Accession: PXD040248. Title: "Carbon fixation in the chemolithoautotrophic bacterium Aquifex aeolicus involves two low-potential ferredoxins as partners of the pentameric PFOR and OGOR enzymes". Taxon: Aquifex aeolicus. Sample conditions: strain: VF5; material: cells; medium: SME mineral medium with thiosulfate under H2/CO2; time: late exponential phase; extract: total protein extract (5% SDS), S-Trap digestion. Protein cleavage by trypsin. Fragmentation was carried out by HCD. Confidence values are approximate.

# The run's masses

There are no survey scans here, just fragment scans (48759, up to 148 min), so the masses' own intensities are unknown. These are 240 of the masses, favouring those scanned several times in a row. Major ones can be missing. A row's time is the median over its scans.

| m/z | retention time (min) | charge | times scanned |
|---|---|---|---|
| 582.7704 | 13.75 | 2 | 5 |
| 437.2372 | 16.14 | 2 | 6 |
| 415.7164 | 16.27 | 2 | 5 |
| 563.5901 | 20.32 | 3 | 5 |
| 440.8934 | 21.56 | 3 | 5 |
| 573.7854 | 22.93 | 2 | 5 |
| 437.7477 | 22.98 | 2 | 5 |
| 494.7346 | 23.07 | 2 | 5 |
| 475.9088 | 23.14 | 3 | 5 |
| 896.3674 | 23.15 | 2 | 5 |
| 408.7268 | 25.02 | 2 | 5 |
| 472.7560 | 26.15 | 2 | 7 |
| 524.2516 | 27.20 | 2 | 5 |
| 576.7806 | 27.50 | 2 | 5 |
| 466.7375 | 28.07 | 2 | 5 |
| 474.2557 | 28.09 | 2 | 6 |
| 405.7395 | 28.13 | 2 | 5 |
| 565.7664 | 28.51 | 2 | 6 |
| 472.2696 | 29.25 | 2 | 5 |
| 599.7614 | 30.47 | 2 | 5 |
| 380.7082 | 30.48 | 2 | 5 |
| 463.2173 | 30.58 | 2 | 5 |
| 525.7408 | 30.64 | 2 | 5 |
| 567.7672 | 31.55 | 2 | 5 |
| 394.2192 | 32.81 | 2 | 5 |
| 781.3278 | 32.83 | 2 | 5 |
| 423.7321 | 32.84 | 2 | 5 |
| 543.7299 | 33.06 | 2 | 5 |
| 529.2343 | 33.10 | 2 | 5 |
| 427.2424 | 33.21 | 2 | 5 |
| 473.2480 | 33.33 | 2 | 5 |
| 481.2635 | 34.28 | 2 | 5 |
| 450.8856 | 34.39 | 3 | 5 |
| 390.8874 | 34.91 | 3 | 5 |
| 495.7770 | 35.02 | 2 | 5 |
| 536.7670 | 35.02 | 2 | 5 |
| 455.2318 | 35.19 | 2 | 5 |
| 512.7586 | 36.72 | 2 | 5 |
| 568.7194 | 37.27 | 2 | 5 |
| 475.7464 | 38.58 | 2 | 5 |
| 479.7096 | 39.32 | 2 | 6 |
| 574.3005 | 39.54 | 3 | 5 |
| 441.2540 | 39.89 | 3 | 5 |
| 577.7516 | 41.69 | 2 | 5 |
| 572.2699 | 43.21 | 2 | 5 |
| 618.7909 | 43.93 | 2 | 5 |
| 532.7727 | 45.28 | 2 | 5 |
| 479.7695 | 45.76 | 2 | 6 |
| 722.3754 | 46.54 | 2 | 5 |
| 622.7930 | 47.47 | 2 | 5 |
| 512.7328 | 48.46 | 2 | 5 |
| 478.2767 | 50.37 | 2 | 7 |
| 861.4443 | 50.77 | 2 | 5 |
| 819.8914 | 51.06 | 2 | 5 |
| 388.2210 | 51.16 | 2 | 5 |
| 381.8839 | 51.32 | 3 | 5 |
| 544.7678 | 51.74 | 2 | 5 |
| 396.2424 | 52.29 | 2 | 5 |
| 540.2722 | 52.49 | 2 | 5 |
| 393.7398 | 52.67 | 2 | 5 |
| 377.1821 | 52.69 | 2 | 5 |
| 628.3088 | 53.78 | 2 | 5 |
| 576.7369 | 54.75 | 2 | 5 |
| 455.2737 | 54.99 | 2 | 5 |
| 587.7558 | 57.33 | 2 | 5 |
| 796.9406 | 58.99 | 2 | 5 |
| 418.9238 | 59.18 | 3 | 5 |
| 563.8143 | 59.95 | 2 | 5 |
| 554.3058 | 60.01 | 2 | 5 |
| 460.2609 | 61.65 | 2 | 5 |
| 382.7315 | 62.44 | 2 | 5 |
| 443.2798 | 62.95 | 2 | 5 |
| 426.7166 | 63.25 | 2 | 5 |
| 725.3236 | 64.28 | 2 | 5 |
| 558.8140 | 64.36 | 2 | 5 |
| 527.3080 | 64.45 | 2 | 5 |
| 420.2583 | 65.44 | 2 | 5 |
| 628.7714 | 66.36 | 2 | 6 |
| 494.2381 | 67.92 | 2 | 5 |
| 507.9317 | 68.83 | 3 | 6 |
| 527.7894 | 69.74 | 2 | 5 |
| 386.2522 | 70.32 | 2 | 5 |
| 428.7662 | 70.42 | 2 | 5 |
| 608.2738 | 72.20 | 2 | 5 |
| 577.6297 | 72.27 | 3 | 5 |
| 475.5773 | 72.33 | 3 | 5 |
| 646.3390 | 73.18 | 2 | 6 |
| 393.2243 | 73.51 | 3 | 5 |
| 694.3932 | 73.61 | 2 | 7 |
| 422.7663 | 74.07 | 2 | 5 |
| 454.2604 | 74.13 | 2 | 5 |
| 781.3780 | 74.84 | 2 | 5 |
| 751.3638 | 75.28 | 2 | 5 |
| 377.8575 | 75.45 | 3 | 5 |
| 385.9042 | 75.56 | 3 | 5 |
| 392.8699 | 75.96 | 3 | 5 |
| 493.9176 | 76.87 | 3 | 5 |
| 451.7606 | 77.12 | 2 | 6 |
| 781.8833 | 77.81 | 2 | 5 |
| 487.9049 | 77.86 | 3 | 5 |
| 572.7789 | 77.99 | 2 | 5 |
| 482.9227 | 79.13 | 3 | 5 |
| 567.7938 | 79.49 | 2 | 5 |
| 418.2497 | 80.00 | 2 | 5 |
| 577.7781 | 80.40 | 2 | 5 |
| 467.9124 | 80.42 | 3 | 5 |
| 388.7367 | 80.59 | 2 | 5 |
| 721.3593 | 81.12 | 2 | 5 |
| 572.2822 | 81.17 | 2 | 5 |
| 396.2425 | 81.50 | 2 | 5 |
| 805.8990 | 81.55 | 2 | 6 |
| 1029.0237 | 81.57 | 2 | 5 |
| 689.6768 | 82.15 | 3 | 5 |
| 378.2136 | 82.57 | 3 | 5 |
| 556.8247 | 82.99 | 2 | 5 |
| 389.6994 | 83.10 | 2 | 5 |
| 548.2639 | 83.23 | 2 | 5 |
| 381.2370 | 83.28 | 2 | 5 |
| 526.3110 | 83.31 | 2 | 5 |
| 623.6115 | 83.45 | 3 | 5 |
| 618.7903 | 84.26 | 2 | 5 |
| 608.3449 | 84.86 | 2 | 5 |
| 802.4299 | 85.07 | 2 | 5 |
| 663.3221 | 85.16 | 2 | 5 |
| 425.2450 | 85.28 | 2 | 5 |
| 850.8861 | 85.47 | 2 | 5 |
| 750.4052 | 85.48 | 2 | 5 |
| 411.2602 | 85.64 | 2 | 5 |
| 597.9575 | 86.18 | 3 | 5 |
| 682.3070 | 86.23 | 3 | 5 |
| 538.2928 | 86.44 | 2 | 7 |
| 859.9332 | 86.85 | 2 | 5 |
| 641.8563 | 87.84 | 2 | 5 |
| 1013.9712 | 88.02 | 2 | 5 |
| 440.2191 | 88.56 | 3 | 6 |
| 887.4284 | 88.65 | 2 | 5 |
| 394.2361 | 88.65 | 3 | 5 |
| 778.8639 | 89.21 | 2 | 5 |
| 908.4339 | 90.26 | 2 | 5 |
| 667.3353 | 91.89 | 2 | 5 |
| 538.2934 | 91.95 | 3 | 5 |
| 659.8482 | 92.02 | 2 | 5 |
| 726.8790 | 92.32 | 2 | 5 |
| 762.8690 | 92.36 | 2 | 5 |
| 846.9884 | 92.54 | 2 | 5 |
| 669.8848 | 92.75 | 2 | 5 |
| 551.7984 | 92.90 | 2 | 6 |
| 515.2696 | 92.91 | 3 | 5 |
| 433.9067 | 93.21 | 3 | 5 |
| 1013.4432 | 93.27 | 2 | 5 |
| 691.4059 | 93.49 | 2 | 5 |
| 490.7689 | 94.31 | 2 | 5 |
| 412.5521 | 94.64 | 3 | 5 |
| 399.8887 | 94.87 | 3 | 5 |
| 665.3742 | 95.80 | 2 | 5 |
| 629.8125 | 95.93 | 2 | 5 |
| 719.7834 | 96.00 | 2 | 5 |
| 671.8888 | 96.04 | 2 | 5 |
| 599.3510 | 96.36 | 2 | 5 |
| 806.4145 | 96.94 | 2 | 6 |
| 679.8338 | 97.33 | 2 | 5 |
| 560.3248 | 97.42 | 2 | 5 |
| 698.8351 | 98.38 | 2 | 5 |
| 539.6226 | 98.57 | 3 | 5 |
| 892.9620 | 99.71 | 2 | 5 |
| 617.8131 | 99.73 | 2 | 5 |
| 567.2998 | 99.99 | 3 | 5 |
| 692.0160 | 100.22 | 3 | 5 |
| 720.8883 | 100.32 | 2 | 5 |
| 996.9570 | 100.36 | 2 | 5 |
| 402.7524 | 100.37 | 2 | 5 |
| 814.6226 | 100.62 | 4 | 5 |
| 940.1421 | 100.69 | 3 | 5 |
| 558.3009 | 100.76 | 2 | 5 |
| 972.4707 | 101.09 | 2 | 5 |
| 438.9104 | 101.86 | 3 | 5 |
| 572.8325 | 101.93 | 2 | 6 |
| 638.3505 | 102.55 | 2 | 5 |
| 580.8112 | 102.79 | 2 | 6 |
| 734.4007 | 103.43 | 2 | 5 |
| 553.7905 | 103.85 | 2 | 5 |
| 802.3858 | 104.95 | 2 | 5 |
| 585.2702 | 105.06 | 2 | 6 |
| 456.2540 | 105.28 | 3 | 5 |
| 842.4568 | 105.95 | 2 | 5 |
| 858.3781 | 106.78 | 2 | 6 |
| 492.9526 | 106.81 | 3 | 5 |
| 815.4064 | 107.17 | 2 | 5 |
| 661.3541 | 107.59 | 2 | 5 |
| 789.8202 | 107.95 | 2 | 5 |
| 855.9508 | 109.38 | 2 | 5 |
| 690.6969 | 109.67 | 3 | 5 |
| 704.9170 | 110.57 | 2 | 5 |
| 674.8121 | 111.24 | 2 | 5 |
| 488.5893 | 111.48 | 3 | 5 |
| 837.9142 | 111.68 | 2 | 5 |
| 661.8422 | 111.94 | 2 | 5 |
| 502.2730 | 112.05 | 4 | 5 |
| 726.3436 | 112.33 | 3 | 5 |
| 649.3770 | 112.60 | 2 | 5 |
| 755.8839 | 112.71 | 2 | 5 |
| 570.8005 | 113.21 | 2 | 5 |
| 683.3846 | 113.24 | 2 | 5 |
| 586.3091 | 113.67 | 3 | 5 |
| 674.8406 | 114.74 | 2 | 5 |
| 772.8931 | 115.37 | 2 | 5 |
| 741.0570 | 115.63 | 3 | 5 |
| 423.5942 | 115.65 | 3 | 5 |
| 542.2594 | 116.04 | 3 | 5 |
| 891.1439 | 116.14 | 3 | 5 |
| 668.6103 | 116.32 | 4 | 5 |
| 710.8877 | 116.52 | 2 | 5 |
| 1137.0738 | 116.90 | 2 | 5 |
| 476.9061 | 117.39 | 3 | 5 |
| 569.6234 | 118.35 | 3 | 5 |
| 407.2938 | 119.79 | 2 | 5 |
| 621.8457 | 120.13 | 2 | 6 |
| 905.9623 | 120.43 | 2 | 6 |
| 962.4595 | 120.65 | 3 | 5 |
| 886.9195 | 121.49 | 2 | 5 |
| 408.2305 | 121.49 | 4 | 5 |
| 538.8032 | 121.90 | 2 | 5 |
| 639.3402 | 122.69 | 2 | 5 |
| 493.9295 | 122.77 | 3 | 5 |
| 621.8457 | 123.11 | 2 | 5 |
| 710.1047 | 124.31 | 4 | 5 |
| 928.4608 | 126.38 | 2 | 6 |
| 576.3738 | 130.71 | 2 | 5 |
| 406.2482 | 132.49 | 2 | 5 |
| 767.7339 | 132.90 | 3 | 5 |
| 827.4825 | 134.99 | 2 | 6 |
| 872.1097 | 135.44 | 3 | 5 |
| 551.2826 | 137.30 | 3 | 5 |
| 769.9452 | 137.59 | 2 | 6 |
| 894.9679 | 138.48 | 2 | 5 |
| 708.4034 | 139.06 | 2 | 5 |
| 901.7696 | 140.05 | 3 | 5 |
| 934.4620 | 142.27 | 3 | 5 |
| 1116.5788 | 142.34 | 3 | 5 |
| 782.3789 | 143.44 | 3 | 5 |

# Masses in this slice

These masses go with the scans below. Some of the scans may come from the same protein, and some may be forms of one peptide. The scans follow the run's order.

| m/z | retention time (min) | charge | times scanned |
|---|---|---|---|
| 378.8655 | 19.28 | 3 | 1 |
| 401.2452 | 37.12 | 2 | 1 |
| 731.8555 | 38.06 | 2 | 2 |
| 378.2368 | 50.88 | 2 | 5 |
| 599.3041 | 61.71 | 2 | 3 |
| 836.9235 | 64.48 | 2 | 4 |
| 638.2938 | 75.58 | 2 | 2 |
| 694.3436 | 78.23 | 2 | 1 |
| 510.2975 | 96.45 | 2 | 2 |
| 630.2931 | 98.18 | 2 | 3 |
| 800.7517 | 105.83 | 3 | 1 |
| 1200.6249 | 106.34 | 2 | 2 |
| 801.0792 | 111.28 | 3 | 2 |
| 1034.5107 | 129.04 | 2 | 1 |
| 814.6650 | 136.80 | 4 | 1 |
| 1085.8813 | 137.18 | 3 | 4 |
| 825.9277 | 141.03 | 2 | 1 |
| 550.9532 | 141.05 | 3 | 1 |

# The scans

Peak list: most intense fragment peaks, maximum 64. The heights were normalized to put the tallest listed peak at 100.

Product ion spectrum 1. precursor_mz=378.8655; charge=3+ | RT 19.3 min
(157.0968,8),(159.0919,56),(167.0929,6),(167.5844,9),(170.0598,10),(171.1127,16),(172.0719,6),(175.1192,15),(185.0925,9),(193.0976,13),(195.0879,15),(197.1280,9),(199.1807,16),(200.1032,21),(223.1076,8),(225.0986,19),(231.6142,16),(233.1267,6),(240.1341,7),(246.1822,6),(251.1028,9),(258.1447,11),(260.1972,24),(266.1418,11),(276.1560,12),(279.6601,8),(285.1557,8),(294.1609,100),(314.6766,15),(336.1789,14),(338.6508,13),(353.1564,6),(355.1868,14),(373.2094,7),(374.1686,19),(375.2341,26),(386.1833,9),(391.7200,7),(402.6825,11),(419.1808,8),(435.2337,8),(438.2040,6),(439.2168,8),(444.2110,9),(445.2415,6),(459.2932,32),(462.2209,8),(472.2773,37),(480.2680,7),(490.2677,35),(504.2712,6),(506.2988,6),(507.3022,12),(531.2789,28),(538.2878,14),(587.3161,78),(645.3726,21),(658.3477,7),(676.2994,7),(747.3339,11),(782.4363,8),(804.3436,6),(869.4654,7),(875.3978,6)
Fragment matches: 260.1972 is y2 +IK | 459.2932 is y4 +AQ | 645.3726 is y5 +W | 782.4363 is y6 +H | 391.7200 is y6^2+ | 869.4654 is y7 +S | 435.2337 is y7^2+ | 336.1789 is y8^3+ +H | 355.1868 is y9^3+ +G | 353.1564 is b4 | 676.2994 is b6 +HW | 338.6508 is b6^2+ | 747.3339 is b7 +A | 374.1686 is b7^2+ | 875.3978 is b8 +Q | 438.2040 is b8^2+ | 314.6766 is y5-NH3^2+ | 386.1833 is internal WAQ | 419.1808 is internal GHSH | 159.0919 is W immonium
Putative peptide: AGHSHWAQIK
Probability: 99%
Other candidates: none in contention

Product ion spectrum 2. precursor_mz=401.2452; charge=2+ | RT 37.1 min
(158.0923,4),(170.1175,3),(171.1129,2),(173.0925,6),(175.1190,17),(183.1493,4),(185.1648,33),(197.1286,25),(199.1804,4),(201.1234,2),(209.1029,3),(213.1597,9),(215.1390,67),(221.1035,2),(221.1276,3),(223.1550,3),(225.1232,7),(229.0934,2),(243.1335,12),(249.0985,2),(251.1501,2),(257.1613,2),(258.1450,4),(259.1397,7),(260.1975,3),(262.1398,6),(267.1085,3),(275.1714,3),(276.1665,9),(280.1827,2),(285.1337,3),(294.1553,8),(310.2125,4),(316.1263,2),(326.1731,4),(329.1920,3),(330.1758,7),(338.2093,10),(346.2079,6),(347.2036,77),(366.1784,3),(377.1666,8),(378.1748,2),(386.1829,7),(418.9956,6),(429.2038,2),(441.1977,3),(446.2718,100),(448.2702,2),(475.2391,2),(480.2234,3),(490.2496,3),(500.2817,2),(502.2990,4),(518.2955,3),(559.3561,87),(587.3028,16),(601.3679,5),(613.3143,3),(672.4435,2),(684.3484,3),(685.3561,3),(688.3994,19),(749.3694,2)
Fragment matches: 175.1190 is y1 +R | 276.1665 is y2 +T | 347.2036 is y3 +A | 446.2718 is y4 +V | 559.3561 is y5 +I | 280.1827 is y5^2+ | 672.4435 is y6 +I | 243.1335 is b2 +EI | 158.0923 is y1-NH3 | 259.1397 is y2-NH3 | 329.1920 is y3-H2O | 330.1758 is y3-NH3 | 225.1232 is b2-H2O | 338.2093 is b3-H2O | 215.1390 is a2 | 171.1129 is internal VA | 173.0925 is internal AT
Putative peptide: EIIVATR
Probability: 99%
Other candidates: none in contention
Likely co-fragmented peptide: VIPIDDK (2+, m/z 400.23): 213.1597 is b2 | 262.1398 is y2 | 310.2125 is b3 | 377.1666 is y3 | 490.2496 is y4 | 587.3028 is y5

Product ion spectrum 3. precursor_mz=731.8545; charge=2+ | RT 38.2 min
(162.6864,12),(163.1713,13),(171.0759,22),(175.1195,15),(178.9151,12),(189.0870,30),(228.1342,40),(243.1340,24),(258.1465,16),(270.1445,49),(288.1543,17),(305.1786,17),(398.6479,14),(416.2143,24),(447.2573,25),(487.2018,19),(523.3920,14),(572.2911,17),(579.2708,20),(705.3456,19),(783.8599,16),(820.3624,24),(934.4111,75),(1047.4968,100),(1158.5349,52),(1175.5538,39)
Fragment matches: 447.2573 is y4 | 705.3456 is y6 +EE | 820.3624 is y7 +D | 934.4111 is y8 +N | 1047.4968 is y9 +I | 1175.5538 is y10 +Q | 189.0870 is b2 +ST | 288.1543 is b3 +V | 416.2143 is b4 +Q | 258.1465 is y2-NH3 | 1158.5349 is y10-NH3 | 579.2708 is y10-H2O^2+ | 171.0759 is b2-H2O | 270.1445 is b3-H2O | 228.1342 is internal VQ
Putative peptide: STVQINDEETAQK
Probability: 99%
Other candidates: none in contention

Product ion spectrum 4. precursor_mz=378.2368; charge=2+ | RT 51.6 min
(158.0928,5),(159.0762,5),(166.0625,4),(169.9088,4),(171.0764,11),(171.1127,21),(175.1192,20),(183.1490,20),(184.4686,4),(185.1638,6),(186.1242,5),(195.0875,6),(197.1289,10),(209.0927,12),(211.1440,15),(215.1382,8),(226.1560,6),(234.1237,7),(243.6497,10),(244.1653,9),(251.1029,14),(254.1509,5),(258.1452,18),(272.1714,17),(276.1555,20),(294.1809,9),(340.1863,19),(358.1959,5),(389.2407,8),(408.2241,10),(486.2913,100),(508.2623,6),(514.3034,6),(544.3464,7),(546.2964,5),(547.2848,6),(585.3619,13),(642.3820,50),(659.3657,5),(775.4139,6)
Fragment matches: 276.1555 is y2 +EK | 389.2407 is y3 +I | 486.2913 is y4 +P | 243.6497 is y4^2+ | 585.3619 is y5 +V | 642.3820 is y6 +G | 171.1127 is b2 +LG | 258.1452 is y2-H2O | 183.1490 is internal PI-CO | 197.1289 is internal VP | 211.1440 is internal PI | 254.1509 is internal GVP | 340.1863 is internal PIE
Putative peptide: LGVPIEK
Probability: 99%
Other candidates: none in contention

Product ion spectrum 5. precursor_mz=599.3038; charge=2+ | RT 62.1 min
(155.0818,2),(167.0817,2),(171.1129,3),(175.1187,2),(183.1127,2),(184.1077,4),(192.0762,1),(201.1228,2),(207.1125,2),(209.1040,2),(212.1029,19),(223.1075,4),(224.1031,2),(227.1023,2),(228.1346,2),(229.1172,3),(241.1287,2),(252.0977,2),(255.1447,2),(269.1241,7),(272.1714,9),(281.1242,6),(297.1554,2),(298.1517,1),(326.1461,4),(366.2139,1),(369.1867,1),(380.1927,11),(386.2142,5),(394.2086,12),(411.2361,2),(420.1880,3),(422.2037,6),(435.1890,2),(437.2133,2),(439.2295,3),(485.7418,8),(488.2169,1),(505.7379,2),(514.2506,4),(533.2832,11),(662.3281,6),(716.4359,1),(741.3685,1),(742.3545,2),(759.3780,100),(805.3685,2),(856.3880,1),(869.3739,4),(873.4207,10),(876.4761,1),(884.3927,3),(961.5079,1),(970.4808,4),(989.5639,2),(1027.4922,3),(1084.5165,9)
Fragment matches: 175.1187 is y1 +R | 272.1714 is y2 +P | 386.2142 is y3 +N | 533.2832 is y4 +F | 662.3281 is y5 +E | 759.3780 is y6 +P | 380.1927 is y6^2+ | 873.4207 is y7 +N | 437.2133 is y7^2+ | 970.4808 is y8 +P | 485.7418 is y8^2+ | 1027.4922 is y9 +G | 514.2506 is y9^2+ | 1084.5165 is y10 +G | 171.1129 is b2 +LG | 228.1346 is b3 +G | 439.2295 is b5 +PN | 255.1447 is y2-NH3 | 369.1867 is y3-NH3 | 741.3685 is y6-H2O | 742.3545 is y6-NH3 | 856.3880 is y7-NH3 | 505.7379 is y9-NH3^2+ | 422.2037 is b5-NH3 | 411.2361 is a5 | 155.0818 is internal GP | 184.1077 is internal PN-CO | 212.1029 is internal PN | 227.1023 is internal PE | 269.1241 is internal GPN | 326.1461 is internal GGPN | 488.2169 is internal NPEF
Putative peptide: LGGPNPEFNPR
Probability: 99%
Other candidates: none in contention

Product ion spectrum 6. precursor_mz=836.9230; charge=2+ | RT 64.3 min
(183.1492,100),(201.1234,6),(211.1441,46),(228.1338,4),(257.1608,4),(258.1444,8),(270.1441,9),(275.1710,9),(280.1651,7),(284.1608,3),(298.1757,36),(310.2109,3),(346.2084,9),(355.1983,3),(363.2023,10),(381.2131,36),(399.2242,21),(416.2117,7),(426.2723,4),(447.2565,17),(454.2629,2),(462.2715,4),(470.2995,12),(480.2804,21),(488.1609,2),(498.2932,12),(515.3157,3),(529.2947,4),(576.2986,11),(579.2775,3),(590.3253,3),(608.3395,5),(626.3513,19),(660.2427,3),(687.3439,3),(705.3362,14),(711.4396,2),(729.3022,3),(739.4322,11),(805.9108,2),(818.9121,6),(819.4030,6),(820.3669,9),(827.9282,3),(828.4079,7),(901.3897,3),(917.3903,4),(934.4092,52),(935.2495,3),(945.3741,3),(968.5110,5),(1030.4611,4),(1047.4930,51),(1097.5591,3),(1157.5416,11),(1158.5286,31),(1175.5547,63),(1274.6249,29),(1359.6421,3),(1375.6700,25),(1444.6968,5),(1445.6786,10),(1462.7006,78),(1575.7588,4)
Relative to scan 3, this peptide measures about 210.14 Da heavier. Shared peaks include that scan's y4, y6, y7, y8, y9 and y10. Moved by the same mass: scan 3's b2 to 399.2242 (b4 here), b3 to 498.2932 (b5 here), b4 to 626.3513 (b6 here).
Fragment matches: 275.1710 is y2 +QK | 346.2084 is y3 +A | 447.2565 is y4 +T | 576.2986 is y5 +E | 705.3362 is y6 +E | 820.3669 is y7 +D | 934.4092 is y8 +N | 1047.4930 is y9 +I | 1175.5547 is y10 +Q | 1274.6249 is y11 +V | 1375.6700 is y12 +T | 1462.7006 is y13 +S | 211.1441 is b2 +PI | 298.1757 is b3 +S | 399.2242 is b4 +T | 498.2932 is b5 +V | 626.3513 is b6 +Q | 739.4322 is b7 +I | 968.5110 is b9 +ND | 257.1608 is y2-H2O | 258.1444 is y2-NH3 | 917.3903 is y8-NH3 | 1030.4611 is y9-NH3 | 1157.5416 is y10-H2O | 1158.5286 is y10-NH3 | 579.2775 is y10-H2O^2+ | 1444.6968 is y13-H2O | 1445.6786 is y13-NH3 | 280.1651 is b3-H2O | 381.2131 is b4-H2O | 480.2804 is b5-H2O | 608.3395 is b6-H2O | 183.1492 is a2 | 470.2995 is a5 | 711.4396 is a7 | 828.4079 is parent-NH3^2+ | 201.1234 is internal IS | 228.1338 is internal VQ | 416.2117 is internal STVQ | 488.1609 is internal NDEE
Putative peptide: PISTVQINDEETAQK
Probability: 99%
Other candidates: none in contention

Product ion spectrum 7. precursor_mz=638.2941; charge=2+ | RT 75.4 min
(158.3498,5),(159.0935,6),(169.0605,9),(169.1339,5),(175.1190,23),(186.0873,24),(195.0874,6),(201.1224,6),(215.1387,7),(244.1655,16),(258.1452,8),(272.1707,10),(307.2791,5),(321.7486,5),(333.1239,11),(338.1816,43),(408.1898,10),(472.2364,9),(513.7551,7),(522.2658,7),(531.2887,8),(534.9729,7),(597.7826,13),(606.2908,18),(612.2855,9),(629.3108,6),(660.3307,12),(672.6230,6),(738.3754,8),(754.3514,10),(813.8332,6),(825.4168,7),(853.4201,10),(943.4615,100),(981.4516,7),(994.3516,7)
Fragment matches: 175.1190 is y1 +R | 531.2887 is y4 +NIE | 660.3307 is y5 +E | 943.4615 is y7 +PW | 472.2364 is y7^2+ | 186.0873 is b2 +AN | 333.1239 is b3 +M(ox) | 169.0605 is b2-NH3 | 606.2908 is parent-CH4SO^2+ | 159.0935 is W immonium
Putative peptide: ANM(ox)PWENIER
Probability: 99%
Other candidates: none in contention

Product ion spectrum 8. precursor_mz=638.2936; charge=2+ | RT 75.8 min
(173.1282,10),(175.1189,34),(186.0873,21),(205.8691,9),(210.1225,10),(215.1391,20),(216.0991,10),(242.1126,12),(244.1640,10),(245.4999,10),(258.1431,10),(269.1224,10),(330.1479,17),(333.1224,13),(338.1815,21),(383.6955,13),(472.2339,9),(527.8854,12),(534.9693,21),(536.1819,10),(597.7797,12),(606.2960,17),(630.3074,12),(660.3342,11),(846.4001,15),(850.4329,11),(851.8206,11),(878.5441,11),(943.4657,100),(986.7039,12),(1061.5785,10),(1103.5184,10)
The same precursor as scan 7 and at about the same time. Recurring here: that scan's b2, b3, y1, y5, y7 and y7^2+.
Fragment matches: 175.1189 is y1 +R | 660.3342 is y5 | 846.4001 is y6 +W | 943.4657 is y7 +P | 472.2339 is y7^2+ | 186.0873 is b2 +AN | 333.1224 is b3 +M(ox) | 269.1224 is b3-CH4SO | 606.2960 is parent-CH4SO^2+
Putative peptide: ANM(ox)PWENIER
Probability: 99%
Other candidates: none in contention

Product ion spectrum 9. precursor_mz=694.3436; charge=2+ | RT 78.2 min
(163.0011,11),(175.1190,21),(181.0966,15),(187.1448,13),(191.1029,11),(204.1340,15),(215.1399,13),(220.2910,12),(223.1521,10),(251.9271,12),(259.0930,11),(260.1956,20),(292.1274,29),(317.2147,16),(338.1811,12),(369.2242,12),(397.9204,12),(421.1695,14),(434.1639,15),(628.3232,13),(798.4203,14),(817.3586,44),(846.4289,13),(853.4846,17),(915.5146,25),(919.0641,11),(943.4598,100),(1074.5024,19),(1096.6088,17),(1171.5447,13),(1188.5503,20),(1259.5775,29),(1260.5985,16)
Fragment matches: 175.1190 is y1 +R | 943.4598 is y7 | 1074.5024 is y8 +M | 1188.5503 is y9 +N | 1259.5775 is y10 +A
Putative peptide: KANMPWENIER
Probability: 99%
Other candidates: none in contention

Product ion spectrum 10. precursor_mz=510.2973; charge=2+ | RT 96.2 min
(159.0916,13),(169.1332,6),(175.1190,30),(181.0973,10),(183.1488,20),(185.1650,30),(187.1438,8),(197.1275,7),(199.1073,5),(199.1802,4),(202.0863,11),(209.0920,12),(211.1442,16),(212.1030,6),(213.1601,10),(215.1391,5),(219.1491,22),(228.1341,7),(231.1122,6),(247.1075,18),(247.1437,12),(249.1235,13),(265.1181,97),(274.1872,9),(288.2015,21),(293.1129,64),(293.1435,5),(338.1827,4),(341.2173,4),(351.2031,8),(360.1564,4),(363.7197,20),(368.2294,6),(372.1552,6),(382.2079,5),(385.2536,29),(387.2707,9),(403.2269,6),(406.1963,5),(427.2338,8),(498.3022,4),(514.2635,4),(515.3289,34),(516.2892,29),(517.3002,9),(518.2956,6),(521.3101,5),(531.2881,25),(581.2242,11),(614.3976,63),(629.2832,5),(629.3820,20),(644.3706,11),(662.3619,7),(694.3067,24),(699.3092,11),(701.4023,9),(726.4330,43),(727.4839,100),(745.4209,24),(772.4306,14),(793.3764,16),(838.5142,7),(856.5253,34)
Fragment matches: 175.1190 is y1 +R | 274.1872 is y2 +V | 387.2707 is y3 +L | 515.3289 is y4 +Q | 614.3976 is y5 +V | 727.4839 is y6 +I | 856.5253 is y7 +E | 293.1129 is b2 +YE | 406.1963 is b3 +I | 498.3022 is y4-NH3 | 838.5142 is y7-H2O | 265.1181 is a2 | 185.1650 is internal IV-CO | 213.1601 is internal IV | 228.1341 is internal VQ | 341.2173 is internal IVQ
Putative peptide: YEIVQLVR
Probability: 99%
Other candidates: none in contention
Likely co-fragmented peptide: EFTIQDLR (2+, m/z 511.27): 288.2015 is y2 | 403.2269 is y3 | 531.2881 is y4 | 644.3706 is y5 | 745.4209 is y6

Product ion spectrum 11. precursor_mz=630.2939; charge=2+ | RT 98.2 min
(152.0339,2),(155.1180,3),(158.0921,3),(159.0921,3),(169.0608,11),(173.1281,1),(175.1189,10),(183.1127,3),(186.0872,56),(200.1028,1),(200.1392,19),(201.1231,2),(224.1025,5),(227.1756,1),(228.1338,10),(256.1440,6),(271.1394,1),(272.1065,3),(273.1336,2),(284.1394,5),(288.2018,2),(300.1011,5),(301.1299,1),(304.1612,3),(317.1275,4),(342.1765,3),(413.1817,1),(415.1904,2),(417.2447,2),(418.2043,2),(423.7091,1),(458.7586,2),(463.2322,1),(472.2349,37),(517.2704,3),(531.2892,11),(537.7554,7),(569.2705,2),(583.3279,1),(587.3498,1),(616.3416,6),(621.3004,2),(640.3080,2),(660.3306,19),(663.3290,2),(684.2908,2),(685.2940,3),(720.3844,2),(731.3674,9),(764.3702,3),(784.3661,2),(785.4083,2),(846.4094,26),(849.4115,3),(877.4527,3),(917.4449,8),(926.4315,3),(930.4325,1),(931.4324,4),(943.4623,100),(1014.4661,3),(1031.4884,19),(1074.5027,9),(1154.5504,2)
Against scan 8, the neutral mass is about 16.00 Da lighter. Recurring here: scan 8's b2, y1, y5, y6, y7 and y7^2+. Moved by the same mass: scan 8's b3 to 317.1275.
Fragment matches: 175.1189 is y1 +R | 304.1612 is y2 +E | 417.2447 is y3 +I | 531.2892 is y4 +N | 660.3306 is y5 +E | 846.4094 is y6 +W | 423.7091 is y6^2+ | 943.4623 is y7 +P | 472.2349 is y7^2+ | 1074.5027 is y8 +M | 537.7554 is y8^2+ | 186.0872 is b2 +AN | 317.1275 is b3 +M | 926.4315 is y7-NH3 | 463.2322 is y7-H2O^2+ | 169.0608 is b2-NH3 | 300.1011 is b3-NH3 | 158.0921 is a2 | 256.1440 is internal PW-CO | 284.1394 is internal PW | 413.1817 is internal PWE | 640.3080 is internal PWENI | 159.0921 is W immonium
Putative peptide: ANMPWENIER
Probability: 99%
Other candidates: none in contention
Likely co-fragmented peptide: NINWDVVNER (2+, m/z 629.81): 228.1338 is b2 | 342.1765 is b3 | 418.2043 is y3 | 517.2704 is y4 | 616.3416 is y5 | 731.3674 is y6 | 917.4449 is y7 | 1031.4884 is y8

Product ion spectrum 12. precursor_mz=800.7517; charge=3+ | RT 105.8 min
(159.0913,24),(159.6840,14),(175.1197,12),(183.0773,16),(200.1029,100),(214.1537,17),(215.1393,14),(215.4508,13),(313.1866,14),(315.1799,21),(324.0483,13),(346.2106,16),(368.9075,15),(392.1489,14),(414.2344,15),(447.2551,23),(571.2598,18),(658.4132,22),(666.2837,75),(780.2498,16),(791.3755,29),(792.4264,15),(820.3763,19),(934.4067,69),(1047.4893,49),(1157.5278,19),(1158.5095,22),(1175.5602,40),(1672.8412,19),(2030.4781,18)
Compared with scan 6, the neutral mass is about 727.40 Da heavier. The peaks in common include that scan's y3, y4, y7, y8, y9 and y10.
Fragment matches: 346.2106 is y3 +AQK | 447.2551 is y4 +T | 820.3763 is y7 +DEE | 934.4067 is y8 +N | 1047.4893 is y9 +I | 1175.5602 is y10 +Q | 1672.8412 is y15 | 200.1029 is b2 +AQ | 313.1866 is b3 +I | 414.2344 is b4 +T | 1157.5278 is y10-H2O | 1158.5095 is y10-NH3 | 183.0773 is b2-NH3 | 215.1393 is internal IT | 315.1799 is internal WK | 159.0913 is W immonium
Putative peptide: AQITWKPISTVQINDEETAQK
Probability: 99%
Other candidates: none in contention

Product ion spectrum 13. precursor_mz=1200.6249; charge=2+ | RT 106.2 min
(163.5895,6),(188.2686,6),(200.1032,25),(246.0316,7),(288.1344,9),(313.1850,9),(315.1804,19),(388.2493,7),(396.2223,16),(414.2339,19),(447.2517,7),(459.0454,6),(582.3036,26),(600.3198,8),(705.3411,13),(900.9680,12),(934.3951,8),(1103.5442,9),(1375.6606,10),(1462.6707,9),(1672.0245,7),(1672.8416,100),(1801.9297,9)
The same neutral mass as scan 12, in a different charge state and at about the same time. The peaks in common include scan 12's b2, b3, b4, y4, y8 and y15.
Fragment matches: 447.2517 is y4 | 705.3411 is y6 +EE | 934.3951 is y8 +ND | 1375.6606 is y12 | 1672.8416 is y15 +PIS | 900.9680 is y16^2+ +K | 200.1032 is b2 +AQ | 313.1850 is b3 +I | 414.2339 is b4 +T | 600.3198 is b5 +W | 396.2223 is b4-H2O | 582.3036 is b5-H2O | 288.1344 is internal TW | 315.1804 is internal WK
Putative peptide: AQITWKPISTVQINDEETAQK
Probability: 90%
Other candidates: none in contention

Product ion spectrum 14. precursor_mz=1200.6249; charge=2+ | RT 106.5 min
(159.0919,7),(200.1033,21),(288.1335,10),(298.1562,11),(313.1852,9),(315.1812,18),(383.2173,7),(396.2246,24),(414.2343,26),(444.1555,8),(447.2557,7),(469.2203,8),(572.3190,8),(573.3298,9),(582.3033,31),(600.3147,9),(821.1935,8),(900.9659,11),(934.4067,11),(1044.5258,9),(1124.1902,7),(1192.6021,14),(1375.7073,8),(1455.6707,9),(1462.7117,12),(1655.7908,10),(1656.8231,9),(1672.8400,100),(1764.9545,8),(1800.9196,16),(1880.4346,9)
Same precursor as scan 13 and at about the same time. The peaks in common include scan 13's b2, b3, b4, b5, y4, y8, y15 and y16^2+.
Fragment matches: 447.2557 is y4 | 934.4067 is y8 | 1462.7117 is y13 | 1672.8400 is y15 +PI | 1800.9196 is y16 +K | 900.9659 is y16^2+ | 1044.5258 is y18^2+ +TW | 200.1033 is b2 +AQ | 313.1852 is b3 +I | 414.2343 is b4 +T | 600.3147 is b5 +W | 1655.7908 is y15-NH3 | 396.2246 is b4-H2O | 582.3033 is b5-H2O | 572.3190 is a5 | 288.1335 is internal TW | 315.1812 is internal WK | 159.0919 is W immonium
Putative peptide: AQITWKPISTVQINDEETAQK
Probability: 90%
Other candidates: none in contention

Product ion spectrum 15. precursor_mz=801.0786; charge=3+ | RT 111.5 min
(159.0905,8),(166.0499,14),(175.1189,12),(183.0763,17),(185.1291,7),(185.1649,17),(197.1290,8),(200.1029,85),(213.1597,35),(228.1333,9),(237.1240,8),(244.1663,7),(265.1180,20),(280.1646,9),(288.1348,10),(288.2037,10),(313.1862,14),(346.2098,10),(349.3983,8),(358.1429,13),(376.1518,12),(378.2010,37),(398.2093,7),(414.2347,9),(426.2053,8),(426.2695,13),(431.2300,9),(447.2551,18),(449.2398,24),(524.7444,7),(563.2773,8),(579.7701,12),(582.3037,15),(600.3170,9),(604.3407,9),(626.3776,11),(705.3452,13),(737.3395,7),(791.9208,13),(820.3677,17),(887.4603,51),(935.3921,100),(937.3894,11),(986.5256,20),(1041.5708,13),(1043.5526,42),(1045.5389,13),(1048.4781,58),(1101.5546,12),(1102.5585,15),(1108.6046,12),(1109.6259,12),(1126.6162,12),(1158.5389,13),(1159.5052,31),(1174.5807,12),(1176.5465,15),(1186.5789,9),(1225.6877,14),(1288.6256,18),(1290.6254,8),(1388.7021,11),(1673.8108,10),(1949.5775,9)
Against scan 13, the neutral mass is about 0.98 Da heavier. Recurring here: that scan's b2, b3, b4, b5, y4 and y6. Moved by the same mass: scan 13's y8 to 935.3921, y15 to 1673.8108.
Fragment matches: 346.2098 is y3 +AQK | 447.2551 is y4 +T | 705.3452 is y6 +EE | 820.3677 is y7 +D | 935.3921 is y8 +N(deam) | 1048.4781 is y9 +I | 524.7444 is y9^2+ | 1176.5465 is y10 +Q | 1673.8108 is y15 | 1101.5546 is y19^2+ | 200.1029 is b2 +AQ | 313.1862 is b3 +I | 414.2347 is b4 +T | 600.3170 is b5 +W | 1126.6162 is b10 | 1225.6877 is b11 +V | 1158.5389 is y10-H2O | 1159.5052 is y10-NH3 | 579.7701 is y10-H2O^2+ | 183.0763 is b2-NH3 | 582.3037 is b5-H2O | 1108.6046 is b10-H2O | 604.3407 is b11-H2O^2+ | 228.1333 is internal VQ | 288.1348 is internal TW | 426.2695 is internal KPIS | 159.0905 is W immonium
Putative peptide: AQITWKPISTVQIN(deam)DEETAQK
Probability: 99%
Other candidates: none in contention

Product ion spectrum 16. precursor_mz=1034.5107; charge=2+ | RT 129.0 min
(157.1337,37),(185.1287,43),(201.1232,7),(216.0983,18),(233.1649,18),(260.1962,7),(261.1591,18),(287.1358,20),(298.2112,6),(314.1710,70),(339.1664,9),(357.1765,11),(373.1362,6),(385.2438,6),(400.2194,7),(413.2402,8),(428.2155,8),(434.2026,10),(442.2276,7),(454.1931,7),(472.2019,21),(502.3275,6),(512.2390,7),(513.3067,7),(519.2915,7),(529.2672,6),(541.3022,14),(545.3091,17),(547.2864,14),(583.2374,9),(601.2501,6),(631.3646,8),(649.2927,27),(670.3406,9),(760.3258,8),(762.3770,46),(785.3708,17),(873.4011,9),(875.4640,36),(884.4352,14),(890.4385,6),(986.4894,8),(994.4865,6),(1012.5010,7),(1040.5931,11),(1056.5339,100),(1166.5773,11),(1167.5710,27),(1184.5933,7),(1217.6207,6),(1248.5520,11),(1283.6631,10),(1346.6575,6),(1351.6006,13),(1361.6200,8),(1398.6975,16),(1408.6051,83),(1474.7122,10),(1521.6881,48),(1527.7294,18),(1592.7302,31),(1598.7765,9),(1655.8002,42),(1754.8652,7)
Fragment matches: 545.3091 is y4 | 1056.5339 is y9 | 1184.5933 is y10 +Q | 1283.6631 is y11 +V | 1398.6975 is y12 +D | 1527.7294 is y13 +E | 1598.7765 is y14 +A | 1655.8002 is y15 +G | 1754.8652 is y16 +V | 185.1287 is b2 +AI | 314.1710 is b3 +E | 413.2402 is b4 +V | 541.3022 is b6 +GA | 670.3406 is b7 +E | 785.3708 is b8 +D | 884.4352 is b9 +V | 1012.5010 is b10 +Q | 1166.5773 is b12 +PG | 1167.5710 is y10-NH3 | 994.4865 is b10-H2O | 157.1337 is a2 | 385.2438 is a4 | 513.3067 is a6 | 357.1765 is internal EVGA | 373.1362 is internal GAED | 472.2019 is internal EDVQ | 512.2390 is internal PGEEV | 649.2927 is internal PGEEVH
Putative peptide: AIEVGAEDVQPGEEVHIIY
Probability: 99%
Other candidates: none in contention

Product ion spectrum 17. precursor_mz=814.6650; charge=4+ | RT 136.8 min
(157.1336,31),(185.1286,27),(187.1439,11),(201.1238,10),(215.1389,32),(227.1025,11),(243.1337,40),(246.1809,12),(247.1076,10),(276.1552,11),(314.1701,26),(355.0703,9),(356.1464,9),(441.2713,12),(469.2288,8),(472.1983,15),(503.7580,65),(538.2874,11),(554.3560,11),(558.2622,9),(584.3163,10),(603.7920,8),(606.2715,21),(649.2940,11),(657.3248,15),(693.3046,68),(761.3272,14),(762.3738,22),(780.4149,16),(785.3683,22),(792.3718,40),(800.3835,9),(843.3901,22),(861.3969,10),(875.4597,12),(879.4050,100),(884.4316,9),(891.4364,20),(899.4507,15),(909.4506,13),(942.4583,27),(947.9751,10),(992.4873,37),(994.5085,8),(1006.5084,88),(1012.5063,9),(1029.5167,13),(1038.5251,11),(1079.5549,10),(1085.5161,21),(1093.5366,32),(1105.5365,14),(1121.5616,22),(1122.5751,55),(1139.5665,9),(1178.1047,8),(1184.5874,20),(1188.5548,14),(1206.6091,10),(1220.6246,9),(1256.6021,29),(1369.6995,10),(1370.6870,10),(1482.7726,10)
Relative to scan 16, the neutral mass is about 1187.62 Da heavier. The peaks in common include scan 16's b2, b3, b8 and b9.
Fragment matches: 246.1809 is y2 +VK | 538.2874 is y4 +YE | 780.4149 is y6 +EL | 909.4506 is y7 +E | 1006.5084 is y8 +P | 503.7580 is y8^2+ | 1369.6995 is y11 +YTV | 1482.7726 is y12 +I | 1122.5751 is y19^2+ | 185.1286 is b2 +AI | 314.1701 is b3 +E | 785.3683 is b8 | 884.4316 is b9 +V | 157.1336 is a2 | 356.1464 is internal PEE | 469.2288 is internal PEEL | 649.2940 is internal PGEEVH
Putative peptide: AIEVGAEDVQPGEEVHIIYTVPEELYEVK
Probability: 90%
Other candidates: none in contention

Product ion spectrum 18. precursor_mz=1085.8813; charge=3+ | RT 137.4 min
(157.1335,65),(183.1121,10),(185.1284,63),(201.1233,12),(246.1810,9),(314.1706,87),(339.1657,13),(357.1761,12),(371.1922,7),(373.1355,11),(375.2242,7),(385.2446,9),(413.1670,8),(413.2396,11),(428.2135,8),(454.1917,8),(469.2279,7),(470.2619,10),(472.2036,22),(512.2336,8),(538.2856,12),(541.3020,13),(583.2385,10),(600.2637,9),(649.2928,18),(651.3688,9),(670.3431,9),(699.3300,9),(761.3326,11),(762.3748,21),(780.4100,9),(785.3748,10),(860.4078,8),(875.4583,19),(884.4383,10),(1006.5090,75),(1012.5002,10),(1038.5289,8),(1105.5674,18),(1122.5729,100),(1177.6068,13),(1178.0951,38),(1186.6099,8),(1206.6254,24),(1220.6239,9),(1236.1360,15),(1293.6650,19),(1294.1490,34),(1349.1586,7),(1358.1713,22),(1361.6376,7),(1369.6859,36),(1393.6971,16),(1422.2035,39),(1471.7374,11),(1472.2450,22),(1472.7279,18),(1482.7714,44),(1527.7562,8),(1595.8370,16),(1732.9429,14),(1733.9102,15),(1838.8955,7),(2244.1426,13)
The same neutral mass as scan 17, in a different charge state. Recurring here: that scan's b9, y2, y4, y6, y8, y11, y12 and y19^2+.
Fragment matches: 246.1810 is y2 +VK | 375.2242 is y3 +E | 538.2856 is y4 +Y | 651.3688 is y5 +L | 780.4100 is y6 +E | 1006.5090 is y8 +PE | 1105.5674 is y9 +V | 1206.6254 is y10 +T | 1369.6859 is y11 +Y | 1482.7714 is y12 +I | 1595.8370 is y13 +I | 2244.1426 is y19 | 1122.5729 is y19^2+ | 1186.6099 is y20^2+ +Q | 1236.1360 is y21^2+ +V | 1293.6650 is y22^2+ +D | 1358.1713 is y23^2+ +E | 1393.6971 is y24^2+ +A | 1422.2035 is y25^2+ +G | 1471.7374 is y26^2+ +V | 185.1284 is b2 +AI | 314.1706 is b3 +E | 413.2396 is b4 +V | 470.2619 is b5 +G | 541.3020 is b6 +A | 670.3431 is b7 +E | 785.3748 is b8 +D | 884.4383 is b9 +V | 1012.5002 is b10 +Q | 1177.6068 is y20-H2O^2+ | 1178.0951 is y20-NH3^2+ | 1349.1586 is y23-H2O^2+ | 1527.7562 is y27-NH3^2+ | 1294.1490 is b24-H2O^2+ | 157.1335 is a2 | 385.2446 is a4 | 183.1121 is internal TV-H2O | 201.1233 is internal TV | 357.1761 is internal EVGA | 373.1355 is internal GAED | 413.1670 is internal PGEE | 469.2279 is internal PEEL | 472.2036 is internal EDVQ | 512.2336 is internal PGEEV | 649.2928 is internal PGEEVH | 761.3326 is internal PEELYE | 1472.2450 is y26^2+ M+1
Putative peptide: AIEVGAEDVQPGEEVHIIYTVPEELYEVK
Probability: 99%
Other candidates: none in contention

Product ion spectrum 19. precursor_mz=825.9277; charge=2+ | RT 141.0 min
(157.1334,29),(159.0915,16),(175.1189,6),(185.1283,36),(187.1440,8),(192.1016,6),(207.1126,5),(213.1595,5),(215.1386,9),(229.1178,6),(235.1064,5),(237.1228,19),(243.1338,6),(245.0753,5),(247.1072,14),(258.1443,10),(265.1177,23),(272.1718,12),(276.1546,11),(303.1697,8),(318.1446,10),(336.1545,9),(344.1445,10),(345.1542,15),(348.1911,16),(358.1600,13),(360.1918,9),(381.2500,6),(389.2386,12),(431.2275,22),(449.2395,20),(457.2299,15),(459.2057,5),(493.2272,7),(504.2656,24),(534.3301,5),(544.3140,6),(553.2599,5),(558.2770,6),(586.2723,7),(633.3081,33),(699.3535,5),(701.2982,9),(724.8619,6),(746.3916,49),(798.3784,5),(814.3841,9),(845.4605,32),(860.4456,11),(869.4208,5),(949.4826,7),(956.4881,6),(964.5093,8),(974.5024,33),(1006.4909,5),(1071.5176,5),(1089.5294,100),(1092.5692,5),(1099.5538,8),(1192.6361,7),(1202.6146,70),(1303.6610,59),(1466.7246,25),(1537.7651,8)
Fragment matches: 276.1546 is y2 +EK | 389.2386 is y3 +I | 504.2656 is y4 +D | 633.3081 is y5 +E | 746.3916 is y6 +I | 845.4605 is y7 +V | 974.5024 is y8 +E | 1089.5294 is y9 +D | 1202.6146 is y10 +L | 1303.6610 is y11 +T | 1466.7246 is y12 +Y | 1537.7651 is y13 +A | 185.1283 is b2 +LA | 348.1911 is b3 +Y | 449.2395 is b4 +T | 258.1443 is y2-H2O | 956.4881 is y8-H2O | 1071.5176 is y9-H2O | 724.8619 is y12-H2O^2+ | 431.2275 is b4-H2O | 544.3140 is b5-H2O | 157.1334 is a2 | 187.1440 is internal TL-CO | 207.1126 is internal AY-CO | 213.1595 is internal VI | 215.1386 is internal TL | 229.1178 is internal LD | 235.1064 is internal AY | 237.1228 is internal YT-CO | 243.1338 is internal IE | 245.0753 is internal DE | 247.1072 is internal YT-H2O | 265.1177 is internal YT | 318.1446 is internal AYT-H2O | 336.1545 is internal AYT | 344.1445 is internal DEV | 358.1600 is internal LDE | 457.2299 is internal LDEV | 459.2057 is internal TLDE | 493.2272 is internal YTLD
Putative peptide: LAYTLDEVIEDIEK
Probability: 99%
Other candidates: none in contention

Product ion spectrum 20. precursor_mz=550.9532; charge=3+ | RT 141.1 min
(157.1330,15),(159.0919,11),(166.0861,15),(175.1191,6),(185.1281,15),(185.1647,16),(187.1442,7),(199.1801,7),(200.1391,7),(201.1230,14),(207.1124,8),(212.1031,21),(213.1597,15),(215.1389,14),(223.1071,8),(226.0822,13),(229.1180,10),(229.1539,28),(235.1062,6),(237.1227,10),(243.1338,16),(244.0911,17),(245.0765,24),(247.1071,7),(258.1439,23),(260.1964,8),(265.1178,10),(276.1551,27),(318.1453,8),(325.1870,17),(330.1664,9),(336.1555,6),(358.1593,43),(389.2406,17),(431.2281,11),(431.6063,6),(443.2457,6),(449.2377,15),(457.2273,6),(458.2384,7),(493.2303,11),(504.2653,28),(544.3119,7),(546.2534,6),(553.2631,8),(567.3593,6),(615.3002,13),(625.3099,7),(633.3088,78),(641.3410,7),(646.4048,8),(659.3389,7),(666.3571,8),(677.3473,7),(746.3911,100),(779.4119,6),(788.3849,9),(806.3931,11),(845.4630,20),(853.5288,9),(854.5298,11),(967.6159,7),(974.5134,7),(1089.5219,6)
The same neutral mass as scan 19, at another charge and at about the same time. Shared peaks include scan 19's y2, y3, y4, y5, y6, y7, y8 and y9.
Fragment matches: 276.1551 is y2 +EK | 389.2406 is y3 +I | 504.2653 is y4 +D | 633.3088 is y5 +E | 746.3911 is y6 +I | 845.4630 is y7 +V | 974.5134 is y8 +E | 1089.5219 is y9 +D | 185.1281 is b2 +LA | 449.2377 is b4 +YT | 677.3473 is b6 +LD | 806.3931 is b7 +E | 258.1439 is y2-H2O | 615.3002 is y5-H2O | 431.2281 is b4-H2O | 544.3119 is b5-H2O | 659.3389 is b6-H2O | 788.3849 is b7-H2O | 157.1330 is a2 | 185.1647 is internal VI-CO | 187.1442 is internal TL-CO | 201.1230 is internal LD-CO | 207.1124 is internal AY-CO | 213.1597 is internal VI | 215.1389 is internal TL | 229.1180 is internal LD | 235.1062 is internal AY | 237.1227 is internal YT-CO | 243.1338 is internal IE | 245.0765 is internal DE | 247.1071 is internal YT-H2O | 265.1178 is internal YT | 318.1453 is internal AYT-H2O | 330.1664 is internal TLD | 336.1555 is internal AYT | 358.1593 is internal LDE | 457.2273 is internal LDEV | 493.2303 is internal YTLD
Putative peptide: LAYTLDEVIEDIEK
Probability: 99%
Other candidates: none in contention

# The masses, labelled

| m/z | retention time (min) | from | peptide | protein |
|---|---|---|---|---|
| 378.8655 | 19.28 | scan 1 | AGHSHWAQIK | aq_1575 |
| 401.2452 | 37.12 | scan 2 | EIIVATR | aq_1575 |
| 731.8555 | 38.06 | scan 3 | STVQINDEETAQK | aq_1575 |
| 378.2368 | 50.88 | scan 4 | LGVPIEK | aq_1575 |
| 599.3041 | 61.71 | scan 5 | LGGPNPEFNPR | aq_1575 |
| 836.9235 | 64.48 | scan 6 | PISTVQINDEETAQK | aq_1575 |
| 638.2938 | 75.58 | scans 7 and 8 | ANM(ox)PWENIER | aq_1575 |
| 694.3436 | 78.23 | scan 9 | KANMPWENIER | aq_1575 |
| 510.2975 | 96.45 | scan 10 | YEIVQLVR | aq_054 |
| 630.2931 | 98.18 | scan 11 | ANMPWENIER | aq_1575 |
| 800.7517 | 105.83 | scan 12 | AQITWKPISTVQINDEETAQK | aq_1575 |
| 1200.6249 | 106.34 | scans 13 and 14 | AQITWKPISTVQINDEETAQK | aq_1575 |
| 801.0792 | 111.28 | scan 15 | AQITWKPISTVQIN(deam)DEETAQK | aq_1575 |
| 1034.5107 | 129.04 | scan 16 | AIEVGAEDVQPGEEVHIIY | aq_1575 |
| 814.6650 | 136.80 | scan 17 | AIEVGAEDVQPGEEVHIIYTVPEELYEVK | aq_1575 |
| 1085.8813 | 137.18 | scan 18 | AIEVGAEDVQPGEEVHIIYTVPEELYEVK | aq_1575 |
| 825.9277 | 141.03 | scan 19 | LAYTLDEVIEDIEK | aq_054 |
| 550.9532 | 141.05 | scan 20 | LAYTLDEVIEDIEK | aq_054 |

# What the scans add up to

- Scans 1, 2, 3, 4, 5, 6, 7, 8, 9, 11, 12, 13, 14, 15, 16, 17 and 18: 11 peptides of Probable transcriptional regulatory protein aq_1575 (aq_1575, O67517). These scans cover residues 2-11, 31-48, 58-68, 156-184 and 190-217 of its 249 residues.
- Scans 10, 19 and 20: 2 peptides of Uncharacterized protein aq_054 (aq_054, O66466). These scans cover residues 94-115 of its 205 residues.